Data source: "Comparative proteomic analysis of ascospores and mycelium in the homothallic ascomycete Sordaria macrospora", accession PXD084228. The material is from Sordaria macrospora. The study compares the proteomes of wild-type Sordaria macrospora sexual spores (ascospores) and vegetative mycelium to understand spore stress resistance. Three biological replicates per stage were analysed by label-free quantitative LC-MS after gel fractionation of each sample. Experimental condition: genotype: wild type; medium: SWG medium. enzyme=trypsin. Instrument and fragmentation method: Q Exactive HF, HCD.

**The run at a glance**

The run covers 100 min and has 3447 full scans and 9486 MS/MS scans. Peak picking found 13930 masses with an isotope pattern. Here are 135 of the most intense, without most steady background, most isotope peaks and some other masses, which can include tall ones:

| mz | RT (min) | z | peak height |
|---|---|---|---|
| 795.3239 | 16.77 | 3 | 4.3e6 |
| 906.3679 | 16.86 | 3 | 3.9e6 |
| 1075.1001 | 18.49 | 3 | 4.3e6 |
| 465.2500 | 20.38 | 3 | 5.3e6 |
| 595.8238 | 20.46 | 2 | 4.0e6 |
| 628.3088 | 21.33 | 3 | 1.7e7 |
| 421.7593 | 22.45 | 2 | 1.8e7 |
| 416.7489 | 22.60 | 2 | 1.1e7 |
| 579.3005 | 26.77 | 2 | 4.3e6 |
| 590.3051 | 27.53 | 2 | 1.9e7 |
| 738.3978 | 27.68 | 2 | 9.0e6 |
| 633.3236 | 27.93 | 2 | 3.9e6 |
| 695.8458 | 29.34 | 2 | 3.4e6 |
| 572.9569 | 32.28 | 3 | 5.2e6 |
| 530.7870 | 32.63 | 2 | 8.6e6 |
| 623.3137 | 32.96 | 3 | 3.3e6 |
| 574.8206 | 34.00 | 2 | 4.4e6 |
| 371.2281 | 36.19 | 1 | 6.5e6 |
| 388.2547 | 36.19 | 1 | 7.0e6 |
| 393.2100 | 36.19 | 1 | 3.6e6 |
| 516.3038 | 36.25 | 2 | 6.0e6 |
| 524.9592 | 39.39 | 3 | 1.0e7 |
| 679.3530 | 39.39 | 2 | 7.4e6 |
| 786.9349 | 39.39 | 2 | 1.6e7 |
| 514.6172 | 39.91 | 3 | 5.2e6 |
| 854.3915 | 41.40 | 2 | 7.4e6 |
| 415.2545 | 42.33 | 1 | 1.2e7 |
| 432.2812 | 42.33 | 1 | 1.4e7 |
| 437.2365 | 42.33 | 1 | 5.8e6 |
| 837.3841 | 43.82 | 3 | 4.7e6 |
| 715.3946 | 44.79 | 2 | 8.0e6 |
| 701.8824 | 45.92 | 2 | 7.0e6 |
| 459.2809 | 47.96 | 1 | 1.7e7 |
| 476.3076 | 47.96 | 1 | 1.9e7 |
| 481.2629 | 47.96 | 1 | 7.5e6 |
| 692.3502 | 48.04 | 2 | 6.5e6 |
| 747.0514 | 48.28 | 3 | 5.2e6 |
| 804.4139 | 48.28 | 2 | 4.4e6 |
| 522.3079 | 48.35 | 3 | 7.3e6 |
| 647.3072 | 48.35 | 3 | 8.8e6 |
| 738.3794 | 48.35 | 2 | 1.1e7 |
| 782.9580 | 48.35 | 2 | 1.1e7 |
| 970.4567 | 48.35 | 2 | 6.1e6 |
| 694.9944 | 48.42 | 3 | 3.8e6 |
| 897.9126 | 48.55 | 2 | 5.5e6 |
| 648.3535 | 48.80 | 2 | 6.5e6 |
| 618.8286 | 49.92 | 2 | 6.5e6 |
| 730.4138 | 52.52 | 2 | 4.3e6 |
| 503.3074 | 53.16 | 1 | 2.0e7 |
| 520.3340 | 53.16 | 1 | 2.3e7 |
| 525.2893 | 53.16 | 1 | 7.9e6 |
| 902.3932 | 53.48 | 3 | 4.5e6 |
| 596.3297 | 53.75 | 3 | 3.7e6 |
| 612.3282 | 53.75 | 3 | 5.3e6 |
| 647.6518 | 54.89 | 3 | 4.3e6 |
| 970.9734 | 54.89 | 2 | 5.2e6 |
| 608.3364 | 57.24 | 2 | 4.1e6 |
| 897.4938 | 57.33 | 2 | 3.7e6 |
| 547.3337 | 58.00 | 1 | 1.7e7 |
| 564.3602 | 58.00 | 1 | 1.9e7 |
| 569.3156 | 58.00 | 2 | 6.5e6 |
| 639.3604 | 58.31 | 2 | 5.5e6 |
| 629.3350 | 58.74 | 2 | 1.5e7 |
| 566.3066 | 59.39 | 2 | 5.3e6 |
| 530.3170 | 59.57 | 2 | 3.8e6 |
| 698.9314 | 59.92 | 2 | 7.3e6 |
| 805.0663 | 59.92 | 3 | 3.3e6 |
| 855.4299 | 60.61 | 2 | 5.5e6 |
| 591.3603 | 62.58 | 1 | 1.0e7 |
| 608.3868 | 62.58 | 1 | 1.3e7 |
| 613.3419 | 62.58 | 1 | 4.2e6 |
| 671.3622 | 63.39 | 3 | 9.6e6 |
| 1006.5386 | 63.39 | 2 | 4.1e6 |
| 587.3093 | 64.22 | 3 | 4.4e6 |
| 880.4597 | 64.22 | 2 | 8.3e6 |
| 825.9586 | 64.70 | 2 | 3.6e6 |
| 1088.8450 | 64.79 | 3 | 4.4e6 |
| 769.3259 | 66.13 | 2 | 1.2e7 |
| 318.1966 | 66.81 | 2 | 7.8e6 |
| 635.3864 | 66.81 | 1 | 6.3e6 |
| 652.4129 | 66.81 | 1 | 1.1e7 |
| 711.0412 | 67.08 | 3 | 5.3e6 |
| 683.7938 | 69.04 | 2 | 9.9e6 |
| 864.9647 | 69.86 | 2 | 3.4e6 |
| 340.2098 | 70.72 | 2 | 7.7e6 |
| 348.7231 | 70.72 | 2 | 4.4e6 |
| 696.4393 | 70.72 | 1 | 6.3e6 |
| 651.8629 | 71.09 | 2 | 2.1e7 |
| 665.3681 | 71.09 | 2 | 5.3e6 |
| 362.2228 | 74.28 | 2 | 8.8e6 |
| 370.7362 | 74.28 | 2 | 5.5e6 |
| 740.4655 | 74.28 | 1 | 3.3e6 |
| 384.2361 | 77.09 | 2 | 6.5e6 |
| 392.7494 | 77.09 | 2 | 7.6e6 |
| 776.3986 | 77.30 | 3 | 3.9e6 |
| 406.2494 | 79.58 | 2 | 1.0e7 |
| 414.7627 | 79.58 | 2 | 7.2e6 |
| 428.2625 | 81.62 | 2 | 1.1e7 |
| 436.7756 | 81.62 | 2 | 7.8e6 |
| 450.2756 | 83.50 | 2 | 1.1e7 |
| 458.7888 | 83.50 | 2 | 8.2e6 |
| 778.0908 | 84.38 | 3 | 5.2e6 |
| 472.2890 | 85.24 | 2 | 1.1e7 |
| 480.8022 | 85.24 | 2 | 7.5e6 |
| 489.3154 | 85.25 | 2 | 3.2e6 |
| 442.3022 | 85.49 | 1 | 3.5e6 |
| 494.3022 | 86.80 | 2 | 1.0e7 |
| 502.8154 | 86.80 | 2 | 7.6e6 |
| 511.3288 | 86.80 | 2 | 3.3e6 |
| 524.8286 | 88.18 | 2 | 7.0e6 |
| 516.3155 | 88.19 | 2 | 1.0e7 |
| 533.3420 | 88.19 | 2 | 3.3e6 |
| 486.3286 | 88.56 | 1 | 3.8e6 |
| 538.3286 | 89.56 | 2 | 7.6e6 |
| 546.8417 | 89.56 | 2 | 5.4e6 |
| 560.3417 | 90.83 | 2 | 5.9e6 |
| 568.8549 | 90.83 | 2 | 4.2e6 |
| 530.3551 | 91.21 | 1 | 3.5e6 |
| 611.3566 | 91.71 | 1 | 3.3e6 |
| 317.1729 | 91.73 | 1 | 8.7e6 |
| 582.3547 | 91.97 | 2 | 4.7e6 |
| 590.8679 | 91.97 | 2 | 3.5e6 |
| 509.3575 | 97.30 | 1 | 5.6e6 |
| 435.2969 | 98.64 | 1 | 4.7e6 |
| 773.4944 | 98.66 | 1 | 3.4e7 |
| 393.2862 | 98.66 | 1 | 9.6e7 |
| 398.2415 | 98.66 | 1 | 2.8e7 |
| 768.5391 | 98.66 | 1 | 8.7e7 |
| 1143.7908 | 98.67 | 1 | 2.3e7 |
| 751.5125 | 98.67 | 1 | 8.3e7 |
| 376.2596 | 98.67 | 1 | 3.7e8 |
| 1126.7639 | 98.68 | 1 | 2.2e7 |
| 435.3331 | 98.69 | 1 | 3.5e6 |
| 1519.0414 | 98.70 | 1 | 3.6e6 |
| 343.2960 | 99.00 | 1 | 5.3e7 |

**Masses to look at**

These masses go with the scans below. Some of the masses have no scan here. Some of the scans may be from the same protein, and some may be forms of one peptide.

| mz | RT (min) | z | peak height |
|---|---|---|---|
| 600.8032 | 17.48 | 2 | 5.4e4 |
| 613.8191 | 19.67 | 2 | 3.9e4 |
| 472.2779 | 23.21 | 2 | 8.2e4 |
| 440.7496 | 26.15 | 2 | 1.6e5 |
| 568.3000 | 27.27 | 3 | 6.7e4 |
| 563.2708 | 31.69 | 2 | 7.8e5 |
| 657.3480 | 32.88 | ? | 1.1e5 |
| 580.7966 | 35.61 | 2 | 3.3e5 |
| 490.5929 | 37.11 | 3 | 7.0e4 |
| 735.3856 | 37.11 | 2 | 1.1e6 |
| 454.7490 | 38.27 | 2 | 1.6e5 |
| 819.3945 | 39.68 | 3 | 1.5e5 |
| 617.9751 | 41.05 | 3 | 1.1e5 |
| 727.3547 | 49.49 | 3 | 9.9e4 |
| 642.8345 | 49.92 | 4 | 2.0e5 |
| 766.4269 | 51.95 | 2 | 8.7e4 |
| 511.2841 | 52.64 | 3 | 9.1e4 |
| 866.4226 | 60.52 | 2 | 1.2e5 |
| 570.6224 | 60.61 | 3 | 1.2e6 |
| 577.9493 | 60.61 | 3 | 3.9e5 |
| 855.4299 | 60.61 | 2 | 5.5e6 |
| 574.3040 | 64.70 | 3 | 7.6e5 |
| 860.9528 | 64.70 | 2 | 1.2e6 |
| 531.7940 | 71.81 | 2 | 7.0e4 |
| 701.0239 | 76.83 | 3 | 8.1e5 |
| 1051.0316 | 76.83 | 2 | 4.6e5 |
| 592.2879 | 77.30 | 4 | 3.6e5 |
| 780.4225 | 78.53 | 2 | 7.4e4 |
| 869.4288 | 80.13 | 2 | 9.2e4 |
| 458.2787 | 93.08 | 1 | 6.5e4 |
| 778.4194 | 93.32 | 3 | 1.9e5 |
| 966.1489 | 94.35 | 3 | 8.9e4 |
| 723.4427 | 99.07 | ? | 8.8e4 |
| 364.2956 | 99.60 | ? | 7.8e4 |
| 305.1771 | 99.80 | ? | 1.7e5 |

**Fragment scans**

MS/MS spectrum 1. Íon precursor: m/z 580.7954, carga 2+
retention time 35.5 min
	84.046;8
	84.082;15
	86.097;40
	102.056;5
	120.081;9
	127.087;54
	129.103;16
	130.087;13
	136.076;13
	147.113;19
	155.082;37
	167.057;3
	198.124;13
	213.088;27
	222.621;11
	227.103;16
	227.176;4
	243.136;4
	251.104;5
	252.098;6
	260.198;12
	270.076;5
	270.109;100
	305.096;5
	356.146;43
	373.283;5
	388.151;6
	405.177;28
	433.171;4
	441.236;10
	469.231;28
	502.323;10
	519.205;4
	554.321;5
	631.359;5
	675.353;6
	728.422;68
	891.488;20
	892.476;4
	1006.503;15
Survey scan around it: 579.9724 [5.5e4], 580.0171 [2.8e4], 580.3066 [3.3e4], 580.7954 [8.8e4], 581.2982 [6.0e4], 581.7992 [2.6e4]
Likeliest peptide: GPDYPEEILK
Probability correct: 0.99
From: BTB domain transcription factor (SMACR_00291, A0A8S9A470)
Marked peaks:
y1	147.11
y2	260.20
y3	373.28
y4	502.32
y5	631.36
y6	728.42
y7	891.49
y8	1006.50
b2	155.08
b3	270.11
b4	433.17
y1-H2O	129.10
y1-NH3	130.09
b3-H2O	252.10
a2	127.09
a4	405.18
PD internal	213.09
PE internal	227.10
IL internal	227.18
EI internal	243.14
PEE internal	356.15
PEEI internal	469.23
imm. E-H2O	84.05
imm. K-NH3	84.08
imm. L/I	86.10
imm. E	102.06
imm. Y	136.08

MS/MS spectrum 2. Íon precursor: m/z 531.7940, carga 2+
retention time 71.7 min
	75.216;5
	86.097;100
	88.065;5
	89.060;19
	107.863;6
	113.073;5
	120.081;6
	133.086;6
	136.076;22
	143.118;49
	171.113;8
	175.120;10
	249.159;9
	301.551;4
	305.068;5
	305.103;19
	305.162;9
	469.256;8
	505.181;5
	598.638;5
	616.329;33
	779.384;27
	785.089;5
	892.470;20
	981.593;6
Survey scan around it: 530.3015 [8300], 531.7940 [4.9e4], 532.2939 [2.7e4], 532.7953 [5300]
Likeliest peptide: GIIYFFFR
Probability correct: 0.99
From: BTB domain transcription factor (SMACR_00291, A0A8S9A470)
Marked peaks:
y1	175.12
y3	469.26
y4	616.33
y5	779.38
y6	892.47
b2	171.11
y2-NH3	305.16
a2	143.12
imm. L/I	86.10
imm. F	120.08
imm. Y	136.08

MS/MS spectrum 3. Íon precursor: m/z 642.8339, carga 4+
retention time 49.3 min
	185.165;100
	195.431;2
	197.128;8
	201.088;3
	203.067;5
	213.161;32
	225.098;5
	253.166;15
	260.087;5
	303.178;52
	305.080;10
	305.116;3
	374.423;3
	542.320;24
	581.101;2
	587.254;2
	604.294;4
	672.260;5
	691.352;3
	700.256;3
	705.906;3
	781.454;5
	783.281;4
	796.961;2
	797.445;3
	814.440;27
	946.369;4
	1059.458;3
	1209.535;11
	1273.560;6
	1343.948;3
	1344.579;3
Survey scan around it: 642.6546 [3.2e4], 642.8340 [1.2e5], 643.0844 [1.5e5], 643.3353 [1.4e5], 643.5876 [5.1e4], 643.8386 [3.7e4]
Likeliest peptide: LVSDGTDSHM[+15.9949]VLVDLRPLSVDGAR
Probability correct: 0.90
From: Serine hydroxymethyltransferase (SMACR_03713, A0A8S9A4H1)
Marked peaks:
y3	303.18
y6	604.29
y8	814.44
y10++	542.32
y13++	705.91
b2	213.16
b10	1059.46
a2	185.17
SD internal	203.07
SH internal	225.10
SDG internal	260.09

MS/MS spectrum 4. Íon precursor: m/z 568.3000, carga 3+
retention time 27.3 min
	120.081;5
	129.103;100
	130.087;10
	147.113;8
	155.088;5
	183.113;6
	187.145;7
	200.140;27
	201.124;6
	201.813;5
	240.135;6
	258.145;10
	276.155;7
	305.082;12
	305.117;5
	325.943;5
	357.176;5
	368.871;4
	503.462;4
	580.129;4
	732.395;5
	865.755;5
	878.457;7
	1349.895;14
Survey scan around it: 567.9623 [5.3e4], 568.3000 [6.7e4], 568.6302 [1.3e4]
Likeliest peptide: KAFKNLQM[+15.9949]TSDQFK selected as M+1
Probability correct: 0.55
From: Transcription elongation factor Spt6 (SMACR_06525, A0A8S8ZCZ9), if the peptide is right
Marked peaks:
y1	147.11
b2	200.14
y1-H2O	129.10
y1-NH3	130.09
b2-NH3	183.11
imm. F	120.08

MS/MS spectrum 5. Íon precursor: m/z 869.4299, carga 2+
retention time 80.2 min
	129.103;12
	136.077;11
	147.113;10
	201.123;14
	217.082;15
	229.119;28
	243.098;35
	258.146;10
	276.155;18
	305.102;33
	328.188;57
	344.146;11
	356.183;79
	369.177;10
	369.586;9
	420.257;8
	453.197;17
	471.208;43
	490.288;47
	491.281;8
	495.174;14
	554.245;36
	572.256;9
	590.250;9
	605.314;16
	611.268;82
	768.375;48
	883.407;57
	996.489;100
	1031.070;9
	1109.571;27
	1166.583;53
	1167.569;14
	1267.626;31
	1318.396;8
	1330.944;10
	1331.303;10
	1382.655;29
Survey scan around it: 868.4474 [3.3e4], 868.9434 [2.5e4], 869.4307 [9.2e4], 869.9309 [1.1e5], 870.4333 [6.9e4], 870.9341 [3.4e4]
Likeliest peptide: [+27.9949]-VDIDTGIIDYDTLEK
Probability correct: 0.90
From: Serine hydroxymethyltransferase (SMACR_03713, A0A8S9A4H1)
Marked peaks:
y1	147.11
y2	276.16
y4	490.29
y5	605.31
y6	768.38
y7	883.41
y8	996.49
y9	1109.57
y10	1166.58
b2	243.10
b3	356.18
b4	471.21
b5	572.26
y1-H2O	129.10
y2-H2O	258.15
b4-H2O	453.20
b5-H2O	554.25
b6-H2O	611.27
a3	328.19
DI-CO internal	201.12
DT internal	217.08
DI internal	229.12
DID internal	344.15
DYDT internal	495.17
imm. Y	136.08

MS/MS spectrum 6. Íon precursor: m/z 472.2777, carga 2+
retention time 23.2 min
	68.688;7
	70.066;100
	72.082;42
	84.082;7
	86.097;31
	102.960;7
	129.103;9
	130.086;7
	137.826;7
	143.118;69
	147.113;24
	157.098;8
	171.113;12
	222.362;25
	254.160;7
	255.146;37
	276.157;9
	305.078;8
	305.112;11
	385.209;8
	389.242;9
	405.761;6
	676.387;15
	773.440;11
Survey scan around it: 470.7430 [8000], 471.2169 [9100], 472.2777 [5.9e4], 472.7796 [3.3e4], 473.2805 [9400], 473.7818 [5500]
Likeliest peptide: AVPSSILEK
Probability correct: 0.99
From: BTB domain transcription factor (SMACR_00291, A0A8S9A470)
Marked peaks:
y1	147.11
y2	276.16
y3	389.24
y6	676.39
y7	773.44
b2	171.11
y1-H2O	129.10
y1-NH3	130.09
a2	143.12
PSSI internal	385.21
imm. P	70.07
imm. V	72.08
imm. K-NH3	84.08
imm. L/I	86.10

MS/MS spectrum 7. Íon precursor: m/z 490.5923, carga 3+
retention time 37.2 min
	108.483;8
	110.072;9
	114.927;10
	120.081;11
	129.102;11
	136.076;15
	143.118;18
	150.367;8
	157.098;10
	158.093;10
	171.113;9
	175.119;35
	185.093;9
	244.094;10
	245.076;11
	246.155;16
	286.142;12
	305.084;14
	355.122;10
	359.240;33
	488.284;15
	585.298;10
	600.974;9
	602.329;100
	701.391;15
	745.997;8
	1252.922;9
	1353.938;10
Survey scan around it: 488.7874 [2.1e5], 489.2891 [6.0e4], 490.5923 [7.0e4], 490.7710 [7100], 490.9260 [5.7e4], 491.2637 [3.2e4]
Likeliest peptide: VGIDEPSAVNEIAR
Probability correct: 0.99
From: BTB domain transcription factor (SMACR_00291, A0A8S9A470)
Marked peaks:
y1	175.12
y2	246.16
y3	359.24
y4	488.28
y5	602.33
y6	701.39
b2	157.10
y1-NH3	158.09
y5-NH3	585.30
a2	129.10
GI-CO internal	143.12
GI internal	171.11
PS internal	185.09
NE internal	244.09
DE internal	245.08

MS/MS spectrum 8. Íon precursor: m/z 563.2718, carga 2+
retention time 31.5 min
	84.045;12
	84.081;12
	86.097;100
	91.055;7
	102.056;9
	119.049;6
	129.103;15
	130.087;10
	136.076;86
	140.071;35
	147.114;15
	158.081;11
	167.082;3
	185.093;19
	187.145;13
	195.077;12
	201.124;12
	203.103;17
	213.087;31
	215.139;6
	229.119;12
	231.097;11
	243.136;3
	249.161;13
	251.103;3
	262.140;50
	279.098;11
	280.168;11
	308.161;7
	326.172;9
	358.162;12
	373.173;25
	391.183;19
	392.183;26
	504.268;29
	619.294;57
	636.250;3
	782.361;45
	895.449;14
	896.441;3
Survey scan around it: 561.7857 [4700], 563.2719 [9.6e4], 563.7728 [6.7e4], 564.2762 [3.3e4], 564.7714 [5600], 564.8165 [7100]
Likeliest peptide: ETLYDLEDK
Probability correct: 0.99
From: Serine hydroxymethyltransferase (SMACR_03713, A0A8S9A4H1)
Marked peaks:
y1	147.11
y2	262.14
y3	391.18
y4	504.27
y5	619.29
y6	782.36
y7	895.45
b2	231.10
y1-H2O	129.10
y1-NH3	130.09
y3-H2O	373.17
b2-H2O	213.09
b3-H2O	326.17
a1	102.06
a2	203.10
TL-CO internal	187.15
DL-CO internal	201.12
TL internal	215.14
DL internal	229.12
LE internal	243.14
YD-CO internal	251.10
YD internal	279.10
DLE internal	358.16
LYD internal	392.18
imm. E-H2O	84.05
imm. K-NH3	84.08
imm. L/I	86.10
imm. Y	136.08

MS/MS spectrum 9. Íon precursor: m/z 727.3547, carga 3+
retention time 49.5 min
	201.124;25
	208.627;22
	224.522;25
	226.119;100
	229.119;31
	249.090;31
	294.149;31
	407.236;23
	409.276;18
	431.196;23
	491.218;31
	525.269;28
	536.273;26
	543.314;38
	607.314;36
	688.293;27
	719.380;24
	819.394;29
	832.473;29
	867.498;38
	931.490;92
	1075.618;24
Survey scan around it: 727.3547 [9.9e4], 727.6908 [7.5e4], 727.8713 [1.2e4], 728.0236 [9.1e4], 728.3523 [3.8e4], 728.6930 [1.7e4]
Likeliest peptide: TM[+15.9949]LEQSLVESDPQVAEIM[+15.9949]K
Probability correct: 0.90
From: Serine hydroxymethyltransferase (SMACR_03713, A0A8S9A4H1)
Marked peaks:
y2	294.15
y3	407.24
y4	536.27
y5	607.31
y8	931.49
b2	249.09
b4	491.22
b7	819.39
y5-CH4SO	543.31
y8-CH4SO	867.50
b6-H2O	688.29
SL internal	201.12
PQ internal	226.12
VE internal	229.12
PQVAE internal	525.27

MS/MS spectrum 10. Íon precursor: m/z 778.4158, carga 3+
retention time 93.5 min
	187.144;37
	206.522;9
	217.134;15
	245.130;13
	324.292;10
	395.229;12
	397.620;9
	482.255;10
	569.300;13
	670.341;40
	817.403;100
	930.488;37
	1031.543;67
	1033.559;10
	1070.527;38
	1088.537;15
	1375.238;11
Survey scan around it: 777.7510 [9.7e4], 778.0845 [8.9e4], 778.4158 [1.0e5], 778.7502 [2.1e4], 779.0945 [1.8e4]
Likeliest peptide: FPPQLSM[+15.9949]LGTLVTIFTSSFTK selected as M+2
Probability correct: 0.90
From: Aminopeptidase (SMACR_00380, A0A8S8ZP02)
Marked peaks:
y3	395.23
y4	482.26
y5	569.30
y6	670.34
y9	1031.54
b2	245.13
b7	817.40
b8	930.49
b10	1088.54
b10-H2O	1070.53
a2	217.13

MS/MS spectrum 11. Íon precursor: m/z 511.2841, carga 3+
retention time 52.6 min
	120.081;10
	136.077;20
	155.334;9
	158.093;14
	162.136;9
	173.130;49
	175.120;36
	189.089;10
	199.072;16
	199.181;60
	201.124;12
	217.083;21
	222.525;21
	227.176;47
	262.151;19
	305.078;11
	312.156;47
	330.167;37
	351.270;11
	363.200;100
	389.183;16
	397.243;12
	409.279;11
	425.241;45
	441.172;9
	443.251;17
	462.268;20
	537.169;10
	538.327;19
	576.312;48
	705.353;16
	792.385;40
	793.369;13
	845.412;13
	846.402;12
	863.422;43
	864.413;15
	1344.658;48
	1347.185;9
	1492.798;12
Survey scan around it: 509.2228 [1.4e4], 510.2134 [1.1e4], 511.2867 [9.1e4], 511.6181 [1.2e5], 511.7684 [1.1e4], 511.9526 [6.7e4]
Likeliest peptide: ESIILIASENVTSR
Probability correct: 0.99
From: Serine hydroxymethyltransferase (SMACR_03713, A0A8S9A4H1)
Marked peaks:
y1	175.12
y2	262.15
y3	363.20
y4	462.27
y5	576.31
y6	705.35
y7	792.39
y8	863.42
b2	217.08
b3	330.17
b4	443.25
y1-NH3	158.09
y8-H2O	845.41
y8-NH3	846.40
b2-H2O	199.07
b3-H2O	312.16
b4-H2O	425.24
b5-H2O	538.33
a2	189.09
SI-CO internal	173.13
II-CO internal	199.18
SI internal	201.12
II internal	227.18

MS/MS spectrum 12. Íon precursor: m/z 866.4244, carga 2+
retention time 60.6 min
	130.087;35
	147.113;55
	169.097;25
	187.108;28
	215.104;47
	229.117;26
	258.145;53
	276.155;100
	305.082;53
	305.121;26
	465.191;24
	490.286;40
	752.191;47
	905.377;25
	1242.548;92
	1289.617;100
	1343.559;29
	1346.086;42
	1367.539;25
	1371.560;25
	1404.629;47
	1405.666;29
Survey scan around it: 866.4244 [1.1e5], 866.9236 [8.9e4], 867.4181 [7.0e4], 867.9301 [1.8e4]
Against scan 5, this peptide measures about 6.01 Da lighter. Shared peaks include that scan's y1, y2 and y4.
Likeliest peptide: VDIDTGIIDYDTLEK with a sodium ion in place of a proton (+21.982 Da); the site is not settled
Probability correct: 0.90
From: Serine hydroxymethyltransferase (SMACR_03713, A0A8S9A4H1)
Marked peaks:
y1	147.11
y2	276.16
y4	490.29
y7	905.38
y11	1289.62
y12	1404.63
b2	215.10
b11	1242.55
y1-NH3	130.09
y2-H2O	258.15
a2	187.11
DI internal	229.12

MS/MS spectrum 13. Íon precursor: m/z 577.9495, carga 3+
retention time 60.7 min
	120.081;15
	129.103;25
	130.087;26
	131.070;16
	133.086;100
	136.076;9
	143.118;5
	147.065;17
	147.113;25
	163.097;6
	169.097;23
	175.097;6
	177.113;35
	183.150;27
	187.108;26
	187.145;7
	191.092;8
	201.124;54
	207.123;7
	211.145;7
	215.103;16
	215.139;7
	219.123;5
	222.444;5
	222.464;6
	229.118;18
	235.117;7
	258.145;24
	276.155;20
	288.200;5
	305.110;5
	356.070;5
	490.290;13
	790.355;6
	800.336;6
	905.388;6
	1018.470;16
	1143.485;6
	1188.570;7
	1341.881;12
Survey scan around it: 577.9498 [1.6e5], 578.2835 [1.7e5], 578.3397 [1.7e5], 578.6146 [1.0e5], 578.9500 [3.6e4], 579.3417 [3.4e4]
Same neutral mass as scan 12, in a different charge state and at about the same time. A modification may sit on another residue here, which would move the fragments between the two sites. The peaks in common include scan 12's b2, y1, y2, y4 and y7.
Likeliest peptide: VDIDTGIIDYDTLEK + a sodium ion in place of a proton (+21.982 Da) (site open)
Probability correct: 0.90
From: Serine hydroxymethyltransferase (SMACR_03713, A0A8S9A4H1)
Marked peaks:
y1	147.11
y2	276.16
y4	490.29
y6	790.36
y7	905.39
y8	1018.47
y10	1188.57
b2	215.10
y1-H2O	129.10
y1-NH3	130.09
y2-H2O	258.15
a2	187.11
imm. Y	136.08

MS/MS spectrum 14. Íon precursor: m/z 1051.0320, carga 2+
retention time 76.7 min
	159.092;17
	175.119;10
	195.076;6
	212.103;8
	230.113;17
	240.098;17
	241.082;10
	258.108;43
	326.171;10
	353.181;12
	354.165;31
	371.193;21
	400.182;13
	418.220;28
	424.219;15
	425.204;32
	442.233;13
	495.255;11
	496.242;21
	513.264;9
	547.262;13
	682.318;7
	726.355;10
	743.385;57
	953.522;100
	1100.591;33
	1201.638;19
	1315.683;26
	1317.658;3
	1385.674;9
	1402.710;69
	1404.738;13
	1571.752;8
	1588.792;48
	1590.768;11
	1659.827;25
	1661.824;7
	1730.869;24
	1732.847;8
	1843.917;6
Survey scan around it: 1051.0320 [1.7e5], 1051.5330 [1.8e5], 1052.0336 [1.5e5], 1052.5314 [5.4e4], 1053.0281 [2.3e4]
Likeliest peptide: QEIAAWSNTFPLPVEGWR
Probability correct: 0.99
From: Serine hydroxymethyltransferase (SMACR_03713, A0A8S9A4H1)
Marked peaks:
y1	175.12
y3	418.22
y4	547.26
y6	743.39
y8	953.52
y9	1100.59
y10	1201.64
y11	1315.68
y12	1402.71
y13	1588.79
y14	1659.83
y15	1730.87
b2	258.11
b3	371.19
b4	442.23
b5	513.26
y6-NH3	726.36
y12-NH3	1385.67
y13-NH3	1571.75
b2-H2O	240.10
b2-NH3	241.08
b3-H2O	353.18
b3-NH3	354.17
b4-H2O	424.22
b4-NH3	425.20
b5-H2O	495.26
b5-NH3	496.24
b6-NH3	682.32
a2	230.11
PVE internal	326.17
imm. W	159.09

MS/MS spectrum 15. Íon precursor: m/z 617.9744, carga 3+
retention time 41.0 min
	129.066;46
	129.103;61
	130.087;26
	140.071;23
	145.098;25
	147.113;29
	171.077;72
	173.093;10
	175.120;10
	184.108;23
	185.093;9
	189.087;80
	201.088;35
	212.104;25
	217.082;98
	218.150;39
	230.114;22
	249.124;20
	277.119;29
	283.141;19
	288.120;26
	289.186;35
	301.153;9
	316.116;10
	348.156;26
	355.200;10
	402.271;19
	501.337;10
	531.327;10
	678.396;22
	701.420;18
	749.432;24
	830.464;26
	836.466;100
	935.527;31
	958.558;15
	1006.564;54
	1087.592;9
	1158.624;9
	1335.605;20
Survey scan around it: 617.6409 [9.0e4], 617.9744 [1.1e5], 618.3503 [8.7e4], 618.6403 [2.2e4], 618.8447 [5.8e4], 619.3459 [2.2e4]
Likeliest peptide: unassigned

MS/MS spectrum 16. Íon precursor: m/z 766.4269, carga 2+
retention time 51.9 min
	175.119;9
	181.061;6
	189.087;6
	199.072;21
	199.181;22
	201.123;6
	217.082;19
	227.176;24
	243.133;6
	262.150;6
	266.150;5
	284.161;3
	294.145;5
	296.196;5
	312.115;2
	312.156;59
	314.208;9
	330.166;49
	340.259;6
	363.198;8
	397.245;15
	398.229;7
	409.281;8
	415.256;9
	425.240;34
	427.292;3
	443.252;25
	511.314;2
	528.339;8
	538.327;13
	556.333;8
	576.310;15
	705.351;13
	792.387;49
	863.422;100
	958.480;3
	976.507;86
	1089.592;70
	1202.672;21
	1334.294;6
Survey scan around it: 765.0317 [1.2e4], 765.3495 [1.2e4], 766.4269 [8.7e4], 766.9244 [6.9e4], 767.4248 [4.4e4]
The same neutral mass as scan 11, at another charge. The peaks in common include that scan's b4, y1, y2, y3, y5, y6, y7 and y8.
Likeliest peptide: ESIILIASENVTSR
Probability correct: 0.90
From: Serine hydroxymethyltransferase (SMACR_03713, A0A8S9A4H1)
Marked peaks:
y1	175.12
y2	262.15
y3	363.20
y5	576.31
y6	705.35
y7	792.39
y8	863.42
y9	976.51
y10	1089.59
y11	1202.67
b2	217.08
b3	330.17
b4	443.25
b5	556.33
b2-H2O	199.07
b3-H2O	312.16
b4-H2O	425.24
b5-H2O	538.33
a2	189.09
a4	415.26
a5	528.34
II-CO internal	199.18
SI internal	201.12
II internal	227.18
SII-H2O internal	296.20
SII internal	314.21
IIL internal	340.26
SIIL internal	427.29

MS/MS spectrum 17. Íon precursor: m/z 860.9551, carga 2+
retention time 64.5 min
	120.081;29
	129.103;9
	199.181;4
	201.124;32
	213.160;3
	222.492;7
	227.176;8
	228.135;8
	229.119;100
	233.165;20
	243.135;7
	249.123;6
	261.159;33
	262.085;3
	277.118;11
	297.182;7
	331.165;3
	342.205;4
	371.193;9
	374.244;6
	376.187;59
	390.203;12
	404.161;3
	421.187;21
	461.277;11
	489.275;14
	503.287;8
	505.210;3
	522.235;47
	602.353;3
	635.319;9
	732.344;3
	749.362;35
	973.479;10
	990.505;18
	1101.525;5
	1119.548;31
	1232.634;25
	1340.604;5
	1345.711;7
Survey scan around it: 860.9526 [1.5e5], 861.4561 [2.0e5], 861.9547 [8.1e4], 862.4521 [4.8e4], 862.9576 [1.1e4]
Likeliest peptide: VEFLLEQINITC[+57.0215]NK
Probability correct: 0.99
From: Serine hydroxymethyltransferase (SMACR_03713, A0A8S9A4H1)
Marked peaks:
y2	261.16
y3	421.19
y4	522.24
y5	635.32
y6	749.36
y8	990.51
y9	1119.55
y10	1232.63
y11	1345.71
b2	229.12
b3	376.19
b4	489.28
b5	602.35
y1-H2O	129.10
y3-NH3	404.16
y4-NH3	505.21
y8-NH3	973.48
a2	201.12
a4	461.28
LL-CO internal	199.18
LL internal	227.18
IN internal	228.14
LE internal	243.14
EF-CO internal	249.12
TC[+57.0215] internal	262.09
EF internal	277.12
LEQ internal	371.19
FLL internal	374.24
EFL internal	390.20
EFLL internal	503.29
imm. F	120.08

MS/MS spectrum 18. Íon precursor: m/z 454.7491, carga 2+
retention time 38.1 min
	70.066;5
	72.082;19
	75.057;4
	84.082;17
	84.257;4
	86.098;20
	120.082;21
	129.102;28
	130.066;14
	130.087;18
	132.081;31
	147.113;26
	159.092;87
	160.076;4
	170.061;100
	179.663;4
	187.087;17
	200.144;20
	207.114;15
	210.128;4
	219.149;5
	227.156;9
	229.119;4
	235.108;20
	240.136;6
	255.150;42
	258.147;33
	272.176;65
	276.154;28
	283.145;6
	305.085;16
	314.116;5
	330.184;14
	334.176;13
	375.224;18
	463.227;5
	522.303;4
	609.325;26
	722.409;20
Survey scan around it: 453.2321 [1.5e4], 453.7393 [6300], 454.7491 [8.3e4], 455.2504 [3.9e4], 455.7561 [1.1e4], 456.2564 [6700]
Likeliest peptide: WISFVEK
Probability correct: 0.99
From: BTB domain transcription factor (SMACR_00291, A0A8S9A470)
Marked peaks:
y1	147.11
y2	276.15
y3	375.22
y5	609.33
y6	722.41
y1-H2O	129.10
y1-NH3	130.09
y2-H2O	258.15
a2	272.18
SF-CO internal	207.11
VE internal	229.12
SF internal	235.11
SFV internal	334.18
imm. V	72.08
imm. K-NH3	84.08
imm. L/I	86.10
imm. F	120.08
imm. W	159.09

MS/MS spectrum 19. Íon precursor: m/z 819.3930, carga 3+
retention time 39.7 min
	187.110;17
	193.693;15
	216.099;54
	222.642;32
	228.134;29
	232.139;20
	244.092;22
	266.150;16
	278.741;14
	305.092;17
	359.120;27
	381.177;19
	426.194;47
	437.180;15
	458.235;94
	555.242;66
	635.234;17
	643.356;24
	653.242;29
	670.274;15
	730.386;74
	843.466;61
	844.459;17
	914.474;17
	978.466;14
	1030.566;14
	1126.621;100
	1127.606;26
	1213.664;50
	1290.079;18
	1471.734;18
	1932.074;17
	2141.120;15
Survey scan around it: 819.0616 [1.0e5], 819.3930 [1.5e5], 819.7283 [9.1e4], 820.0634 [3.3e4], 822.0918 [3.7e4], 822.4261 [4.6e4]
Likeliest peptide: unassigned

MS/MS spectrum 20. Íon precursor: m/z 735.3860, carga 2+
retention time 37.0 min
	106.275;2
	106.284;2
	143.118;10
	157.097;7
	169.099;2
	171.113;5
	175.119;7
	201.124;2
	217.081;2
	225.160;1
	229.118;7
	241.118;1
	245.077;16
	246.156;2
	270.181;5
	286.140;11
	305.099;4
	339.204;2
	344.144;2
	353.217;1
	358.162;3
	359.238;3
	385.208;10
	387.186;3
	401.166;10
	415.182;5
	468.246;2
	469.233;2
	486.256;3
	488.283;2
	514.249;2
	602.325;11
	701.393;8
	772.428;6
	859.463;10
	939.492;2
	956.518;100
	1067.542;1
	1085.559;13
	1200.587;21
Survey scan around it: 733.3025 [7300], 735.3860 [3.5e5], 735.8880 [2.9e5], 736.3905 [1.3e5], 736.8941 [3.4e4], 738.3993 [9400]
Same neutral mass as scan 7, in a different charge state and at about the same time. Recurring here: that scan's b2, y1, y2, y3, y4, y5 and y6.
Likeliest peptide: VGIDEPSAVNEIAR
Probability correct: 0.99
From: BTB domain transcription factor (SMACR_00291, A0A8S9A470)
Marked peaks:
y1	175.12
y2	246.16
y3	359.24
y4	488.28
y5	602.33
y6	701.39
y7	772.43
y8	859.46
y9	956.52
y10	1085.56
y11	1200.59
b2	157.10
b3	270.18
b4	385.21
b5	514.25
y9-NH3	939.49
y10-H2O	1067.54
a5	486.26
GI-CO internal	143.12
GI internal	171.11
ID-CO internal	201.12
DE-CO internal	217.08
ID internal	229.12
DE internal	245.08
GID internal	286.14
IDE internal	358.16
GIDE internal	415.18

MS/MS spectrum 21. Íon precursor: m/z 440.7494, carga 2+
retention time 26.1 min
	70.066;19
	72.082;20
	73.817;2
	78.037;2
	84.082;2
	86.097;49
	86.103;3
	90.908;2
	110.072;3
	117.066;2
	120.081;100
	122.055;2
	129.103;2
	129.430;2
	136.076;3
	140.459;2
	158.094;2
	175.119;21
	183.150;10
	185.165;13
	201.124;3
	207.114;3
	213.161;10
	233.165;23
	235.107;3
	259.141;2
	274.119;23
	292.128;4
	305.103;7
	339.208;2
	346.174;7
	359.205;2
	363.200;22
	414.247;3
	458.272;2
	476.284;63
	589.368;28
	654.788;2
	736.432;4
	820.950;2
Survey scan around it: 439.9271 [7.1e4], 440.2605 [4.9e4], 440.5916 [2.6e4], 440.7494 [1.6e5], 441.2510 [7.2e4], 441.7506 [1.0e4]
Likeliest peptide: GSFIISTR
Probability correct: 0.99
From: BTB domain transcription factor (SMACR_00291, A0A8S9A470)
Marked peaks:
y1	175.12
y3	363.20
y4	476.28
y5	589.37
y6	736.43
b3	292.13
y1-NH3	158.09
y2-NH3	259.14
y3-NH3	346.17
y4-H2O	458.27
b3-H2O	274.12
a2	117.07
IS internal	201.12
SF-CO internal	207.11
SF internal	235.11
imm. L/I	86.10
imm. F	120.08

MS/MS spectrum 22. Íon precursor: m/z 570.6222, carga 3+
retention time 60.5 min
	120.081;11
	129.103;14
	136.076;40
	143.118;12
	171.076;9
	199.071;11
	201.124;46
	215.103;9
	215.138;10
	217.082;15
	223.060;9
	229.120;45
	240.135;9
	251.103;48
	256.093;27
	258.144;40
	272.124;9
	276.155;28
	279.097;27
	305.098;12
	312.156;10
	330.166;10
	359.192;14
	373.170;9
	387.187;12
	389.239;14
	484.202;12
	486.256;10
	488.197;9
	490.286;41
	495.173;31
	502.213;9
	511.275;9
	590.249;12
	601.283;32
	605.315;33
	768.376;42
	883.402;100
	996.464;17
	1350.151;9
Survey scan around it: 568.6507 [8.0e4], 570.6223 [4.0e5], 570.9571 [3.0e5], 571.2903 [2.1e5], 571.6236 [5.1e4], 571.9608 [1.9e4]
Compared with scan 13, this peptide measures about 21.98 Da lighter. The peaks in common include scan 13's b2, y2 and y4. Shifted by that mass: scan 13's y6 to 768.38, y7 to 883.40.
Likeliest peptide: VDIDTGIIDYDTLEK
Probability correct: 0.99
From: Serine hydroxymethyltransferase (SMACR_03713, A0A8S9A4H1)
Marked peaks:
y2	276.16
y3	389.24
y4	490.29
y5	605.32
y6	768.38
y7	883.40
b2	215.10
b6	601.28
y1-H2O	129.10
y2-H2O	258.14
DT-H2O internal	199.07
TL internal	215.14
DT internal	217.08
DY-CO internal	251.10
DY internal	279.10
IDT-H2O internal	312.16
IDT internal	330.17
IDTG internal	387.19
DYDT internal	495.17
imm. Y	136.08

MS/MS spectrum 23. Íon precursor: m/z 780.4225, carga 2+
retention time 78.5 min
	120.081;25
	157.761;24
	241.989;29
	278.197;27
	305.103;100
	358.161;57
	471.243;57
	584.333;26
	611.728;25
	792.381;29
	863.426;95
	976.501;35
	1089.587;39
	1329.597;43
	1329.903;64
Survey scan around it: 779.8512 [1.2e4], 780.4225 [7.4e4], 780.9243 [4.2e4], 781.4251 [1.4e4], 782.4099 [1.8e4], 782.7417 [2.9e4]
Likeliest peptide: [+27.9949]-ESIILIASENVTSR
Probability correct: 0.40
From: Serine hydroxymethyltransferase (SMACR_03713, A0A8S9A4H1), if the peptide is right
Marked peaks:
y7	792.38
y8	863.43
y9	976.50
y10	1089.59
b3	358.16
b4	471.24
b5	584.33

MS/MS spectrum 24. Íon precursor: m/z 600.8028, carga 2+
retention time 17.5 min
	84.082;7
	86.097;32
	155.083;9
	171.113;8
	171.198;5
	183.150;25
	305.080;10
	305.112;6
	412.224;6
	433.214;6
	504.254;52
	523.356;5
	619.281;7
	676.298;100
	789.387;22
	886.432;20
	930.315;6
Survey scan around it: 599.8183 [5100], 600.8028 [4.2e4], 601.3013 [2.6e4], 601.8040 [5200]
Likeliest peptide: LGSGPIGDAGNSR
Probability correct: 0.99
From: BTB domain transcription factor (SMACR_00291, A0A8S9A470)
Marked peaks:
y4	433.21
y5	504.25
y6	619.28
y7	676.30
y8	789.39
y9	886.43
b2	171.11
b5	412.22
GP internal	155.08
imm. L/I	86.10

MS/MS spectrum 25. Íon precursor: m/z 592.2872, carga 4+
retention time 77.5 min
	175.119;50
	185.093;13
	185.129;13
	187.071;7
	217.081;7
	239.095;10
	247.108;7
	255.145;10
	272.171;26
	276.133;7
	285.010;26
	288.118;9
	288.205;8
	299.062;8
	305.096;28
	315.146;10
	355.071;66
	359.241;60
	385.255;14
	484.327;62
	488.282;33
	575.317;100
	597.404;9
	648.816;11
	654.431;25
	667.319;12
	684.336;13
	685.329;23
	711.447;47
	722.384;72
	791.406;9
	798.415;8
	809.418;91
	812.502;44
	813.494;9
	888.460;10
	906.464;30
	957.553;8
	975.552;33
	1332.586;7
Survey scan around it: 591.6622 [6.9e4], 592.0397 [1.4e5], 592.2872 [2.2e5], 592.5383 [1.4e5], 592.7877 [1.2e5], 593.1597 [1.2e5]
Likeliest peptide: no peptide assigned

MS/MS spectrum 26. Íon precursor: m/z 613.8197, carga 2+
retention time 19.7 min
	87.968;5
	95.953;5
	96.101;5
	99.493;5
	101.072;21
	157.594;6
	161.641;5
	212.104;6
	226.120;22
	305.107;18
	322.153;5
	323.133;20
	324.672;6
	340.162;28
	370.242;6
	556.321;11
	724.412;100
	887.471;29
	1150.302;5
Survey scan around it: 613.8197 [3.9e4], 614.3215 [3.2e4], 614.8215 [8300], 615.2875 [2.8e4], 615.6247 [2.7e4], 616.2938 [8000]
Likeliest peptide: NPQYPAPANVR
Probability correct: 0.90
From: BTB domain transcription factor (SMACR_00291, A0A8S9A470)
Marked peaks:
y5	556.32
y7	724.41
y8	887.47
b2	212.10
b3	340.16
b3-H2O	322.15
b3-NH3	323.13
PQ internal	226.12
imm. Q	101.07

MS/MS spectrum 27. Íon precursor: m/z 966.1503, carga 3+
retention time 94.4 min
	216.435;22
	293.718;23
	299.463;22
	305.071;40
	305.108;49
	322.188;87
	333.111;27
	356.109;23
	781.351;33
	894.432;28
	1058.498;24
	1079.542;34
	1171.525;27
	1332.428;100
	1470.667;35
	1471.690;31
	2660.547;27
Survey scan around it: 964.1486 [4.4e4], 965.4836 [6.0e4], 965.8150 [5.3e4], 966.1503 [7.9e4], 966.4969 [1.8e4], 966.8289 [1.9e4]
Likeliest peptide: SPLM[+15.9949]STYLVAFVVGELNYIETNDFR selected as M+2
Probability correct: 0.90
From: Aminopeptidase (SMACR_00380, A0A8S8ZP02)
Marked peaks:
y2	322.19
y6	781.35
y7	894.43
y9	1171.53
y12	1470.67
b10	1079.54

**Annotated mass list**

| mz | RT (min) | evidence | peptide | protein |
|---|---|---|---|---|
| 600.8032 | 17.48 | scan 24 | LGSGPIGDAGNSR | BTB domain transcription factor (A0A8S9A470) |
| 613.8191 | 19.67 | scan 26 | NPQYPAPANVR | BTB domain transcription factor (A0A8S9A470) |
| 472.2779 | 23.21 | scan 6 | AVPSSILEK | BTB domain transcription factor (A0A8S9A470) |
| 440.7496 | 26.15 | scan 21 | GSFIISTR | BTB domain transcription factor (A0A8S9A470) |
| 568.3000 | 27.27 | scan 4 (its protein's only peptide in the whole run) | KAFKNLQM[+15.9949]TSDQFK selected as M+1 (uncertain) | Transcription elongation factor Spt6 (A0A8S8ZCZ9), if the peptide is right (rests on one peptide) |
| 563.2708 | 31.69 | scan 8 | ETLYDLEDK | Serine hydroxymethyltransferase (A0A8S9A4H1) |
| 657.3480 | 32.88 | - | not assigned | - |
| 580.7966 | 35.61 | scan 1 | GPDYPEEILK | BTB domain transcription factor (A0A8S9A470) |
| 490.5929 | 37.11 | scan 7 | VGIDEPSAVNEIAR | BTB domain transcription factor (A0A8S9A470) |
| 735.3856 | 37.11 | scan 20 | VGIDEPSAVNEIAR | BTB domain transcription factor (A0A8S9A470) |
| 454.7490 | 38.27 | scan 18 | WISFVEK | BTB domain transcription factor (A0A8S9A470) |
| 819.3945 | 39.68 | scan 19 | not assigned | - |
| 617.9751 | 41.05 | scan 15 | not assigned | - |
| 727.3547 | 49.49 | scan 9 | TM[+15.9949]LEQSLVESDPQVAEIM[+15.9949]K | Serine hydroxymethyltransferase (A0A8S9A4H1) |
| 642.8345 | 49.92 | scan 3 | LVSDGTDSHM[+15.9949]VLVDLRPLSVDGAR | Serine hydroxymethyltransferase (A0A8S9A4H1) |
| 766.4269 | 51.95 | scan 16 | ESIILIASENVTSR | Serine hydroxymethyltransferase (A0A8S9A4H1) |
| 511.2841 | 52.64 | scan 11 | ESIILIASENVTSR | Serine hydroxymethyltransferase (A0A8S9A4H1) |
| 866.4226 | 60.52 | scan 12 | VDIDTGIIDYDTLEK with a sodium ion in place of a proton (+21.982 Da); the site is not settled | Serine hydroxymethyltransferase (A0A8S9A4H1) |
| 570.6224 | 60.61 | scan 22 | VDIDTGIIDYDTLEK | Serine hydroxymethyltransferase (A0A8S9A4H1) |
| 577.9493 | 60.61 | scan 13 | VDIDTGIIDYDTLEK and a sodium ion in place of a proton (+21.982 Da), position not fixed by the fragments | Serine hydroxymethyltransferase (A0A8S9A4H1) |
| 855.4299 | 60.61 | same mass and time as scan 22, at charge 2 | VDIDTGIIDYDTLEK | Serine hydroxymethyltransferase (A0A8S9A4H1) |
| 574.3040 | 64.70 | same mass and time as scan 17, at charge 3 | VEFLLEQINITC[+57.0215]NK | Serine hydroxymethyltransferase (A0A8S9A4H1) |
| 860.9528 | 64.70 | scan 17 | VEFLLEQINITC[+57.0215]NK | Serine hydroxymethyltransferase (A0A8S9A4H1) |
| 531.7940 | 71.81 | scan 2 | GIIYFFFR | BTB domain transcription factor (A0A8S9A470) |
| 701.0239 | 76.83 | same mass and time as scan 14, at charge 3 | QEIAAWSNTFPLPVEGWR | Serine hydroxymethyltransferase (A0A8S9A4H1) |
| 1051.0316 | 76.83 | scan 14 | QEIAAWSNTFPLPVEGWR | Serine hydroxymethyltransferase (A0A8S9A4H1) |
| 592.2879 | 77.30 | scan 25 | not assigned | - |
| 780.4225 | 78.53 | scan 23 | [+27.9949]-ESIILIASENVTSR (only a guess) | Serine hydroxymethyltransferase (A0A8S9A4H1), if the peptide is right |
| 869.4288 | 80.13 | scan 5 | [+27.9949]-VDIDTGIIDYDTLEK | Serine hydroxymethyltransferase (A0A8S9A4H1) |
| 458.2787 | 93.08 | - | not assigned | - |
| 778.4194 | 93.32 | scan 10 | FPPQLSM[+15.9949]LGTLVTIFTSSFTK selected as M+2 | Aminopeptidase (A0A8S8ZP02) |
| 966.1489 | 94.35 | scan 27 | SPLM[+15.9949]STYLVAFVVGELNYIETNDFR selected as M+2 | Aminopeptidase (A0A8S8ZP02) |
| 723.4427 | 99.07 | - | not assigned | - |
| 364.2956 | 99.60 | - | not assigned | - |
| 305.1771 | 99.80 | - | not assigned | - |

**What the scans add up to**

- Scans 1, 2, 6, 7, 18, 20, 21, 24 and 26: 8 peptides of BTB domain transcription factor (SMACR_00291, A0A8S9A470). These scans cover residues 103-119, 122-135, 149-161, 178-184, 257-275 and 279-288 of its 381 residues.
- Scans 3, 5, 8, 9, 11, 12, 13, 14, 16, 17 and 22: 7 peptides of Serine hydroxymethyltransferase (SMACR_03713, A0A8S9A4H1). These scans cover residues 92-110, 118-131, 246-260, 355-363, 421-458 and 538-555 of its 560 residues. Scan 23 may belong here too.
- Scans 10 and 27: 2 peptides of Aminopeptidase (SMACR_00380, A0A8S8ZP02). These scans cover residues 299-323 and 897-917 of its 972 residues.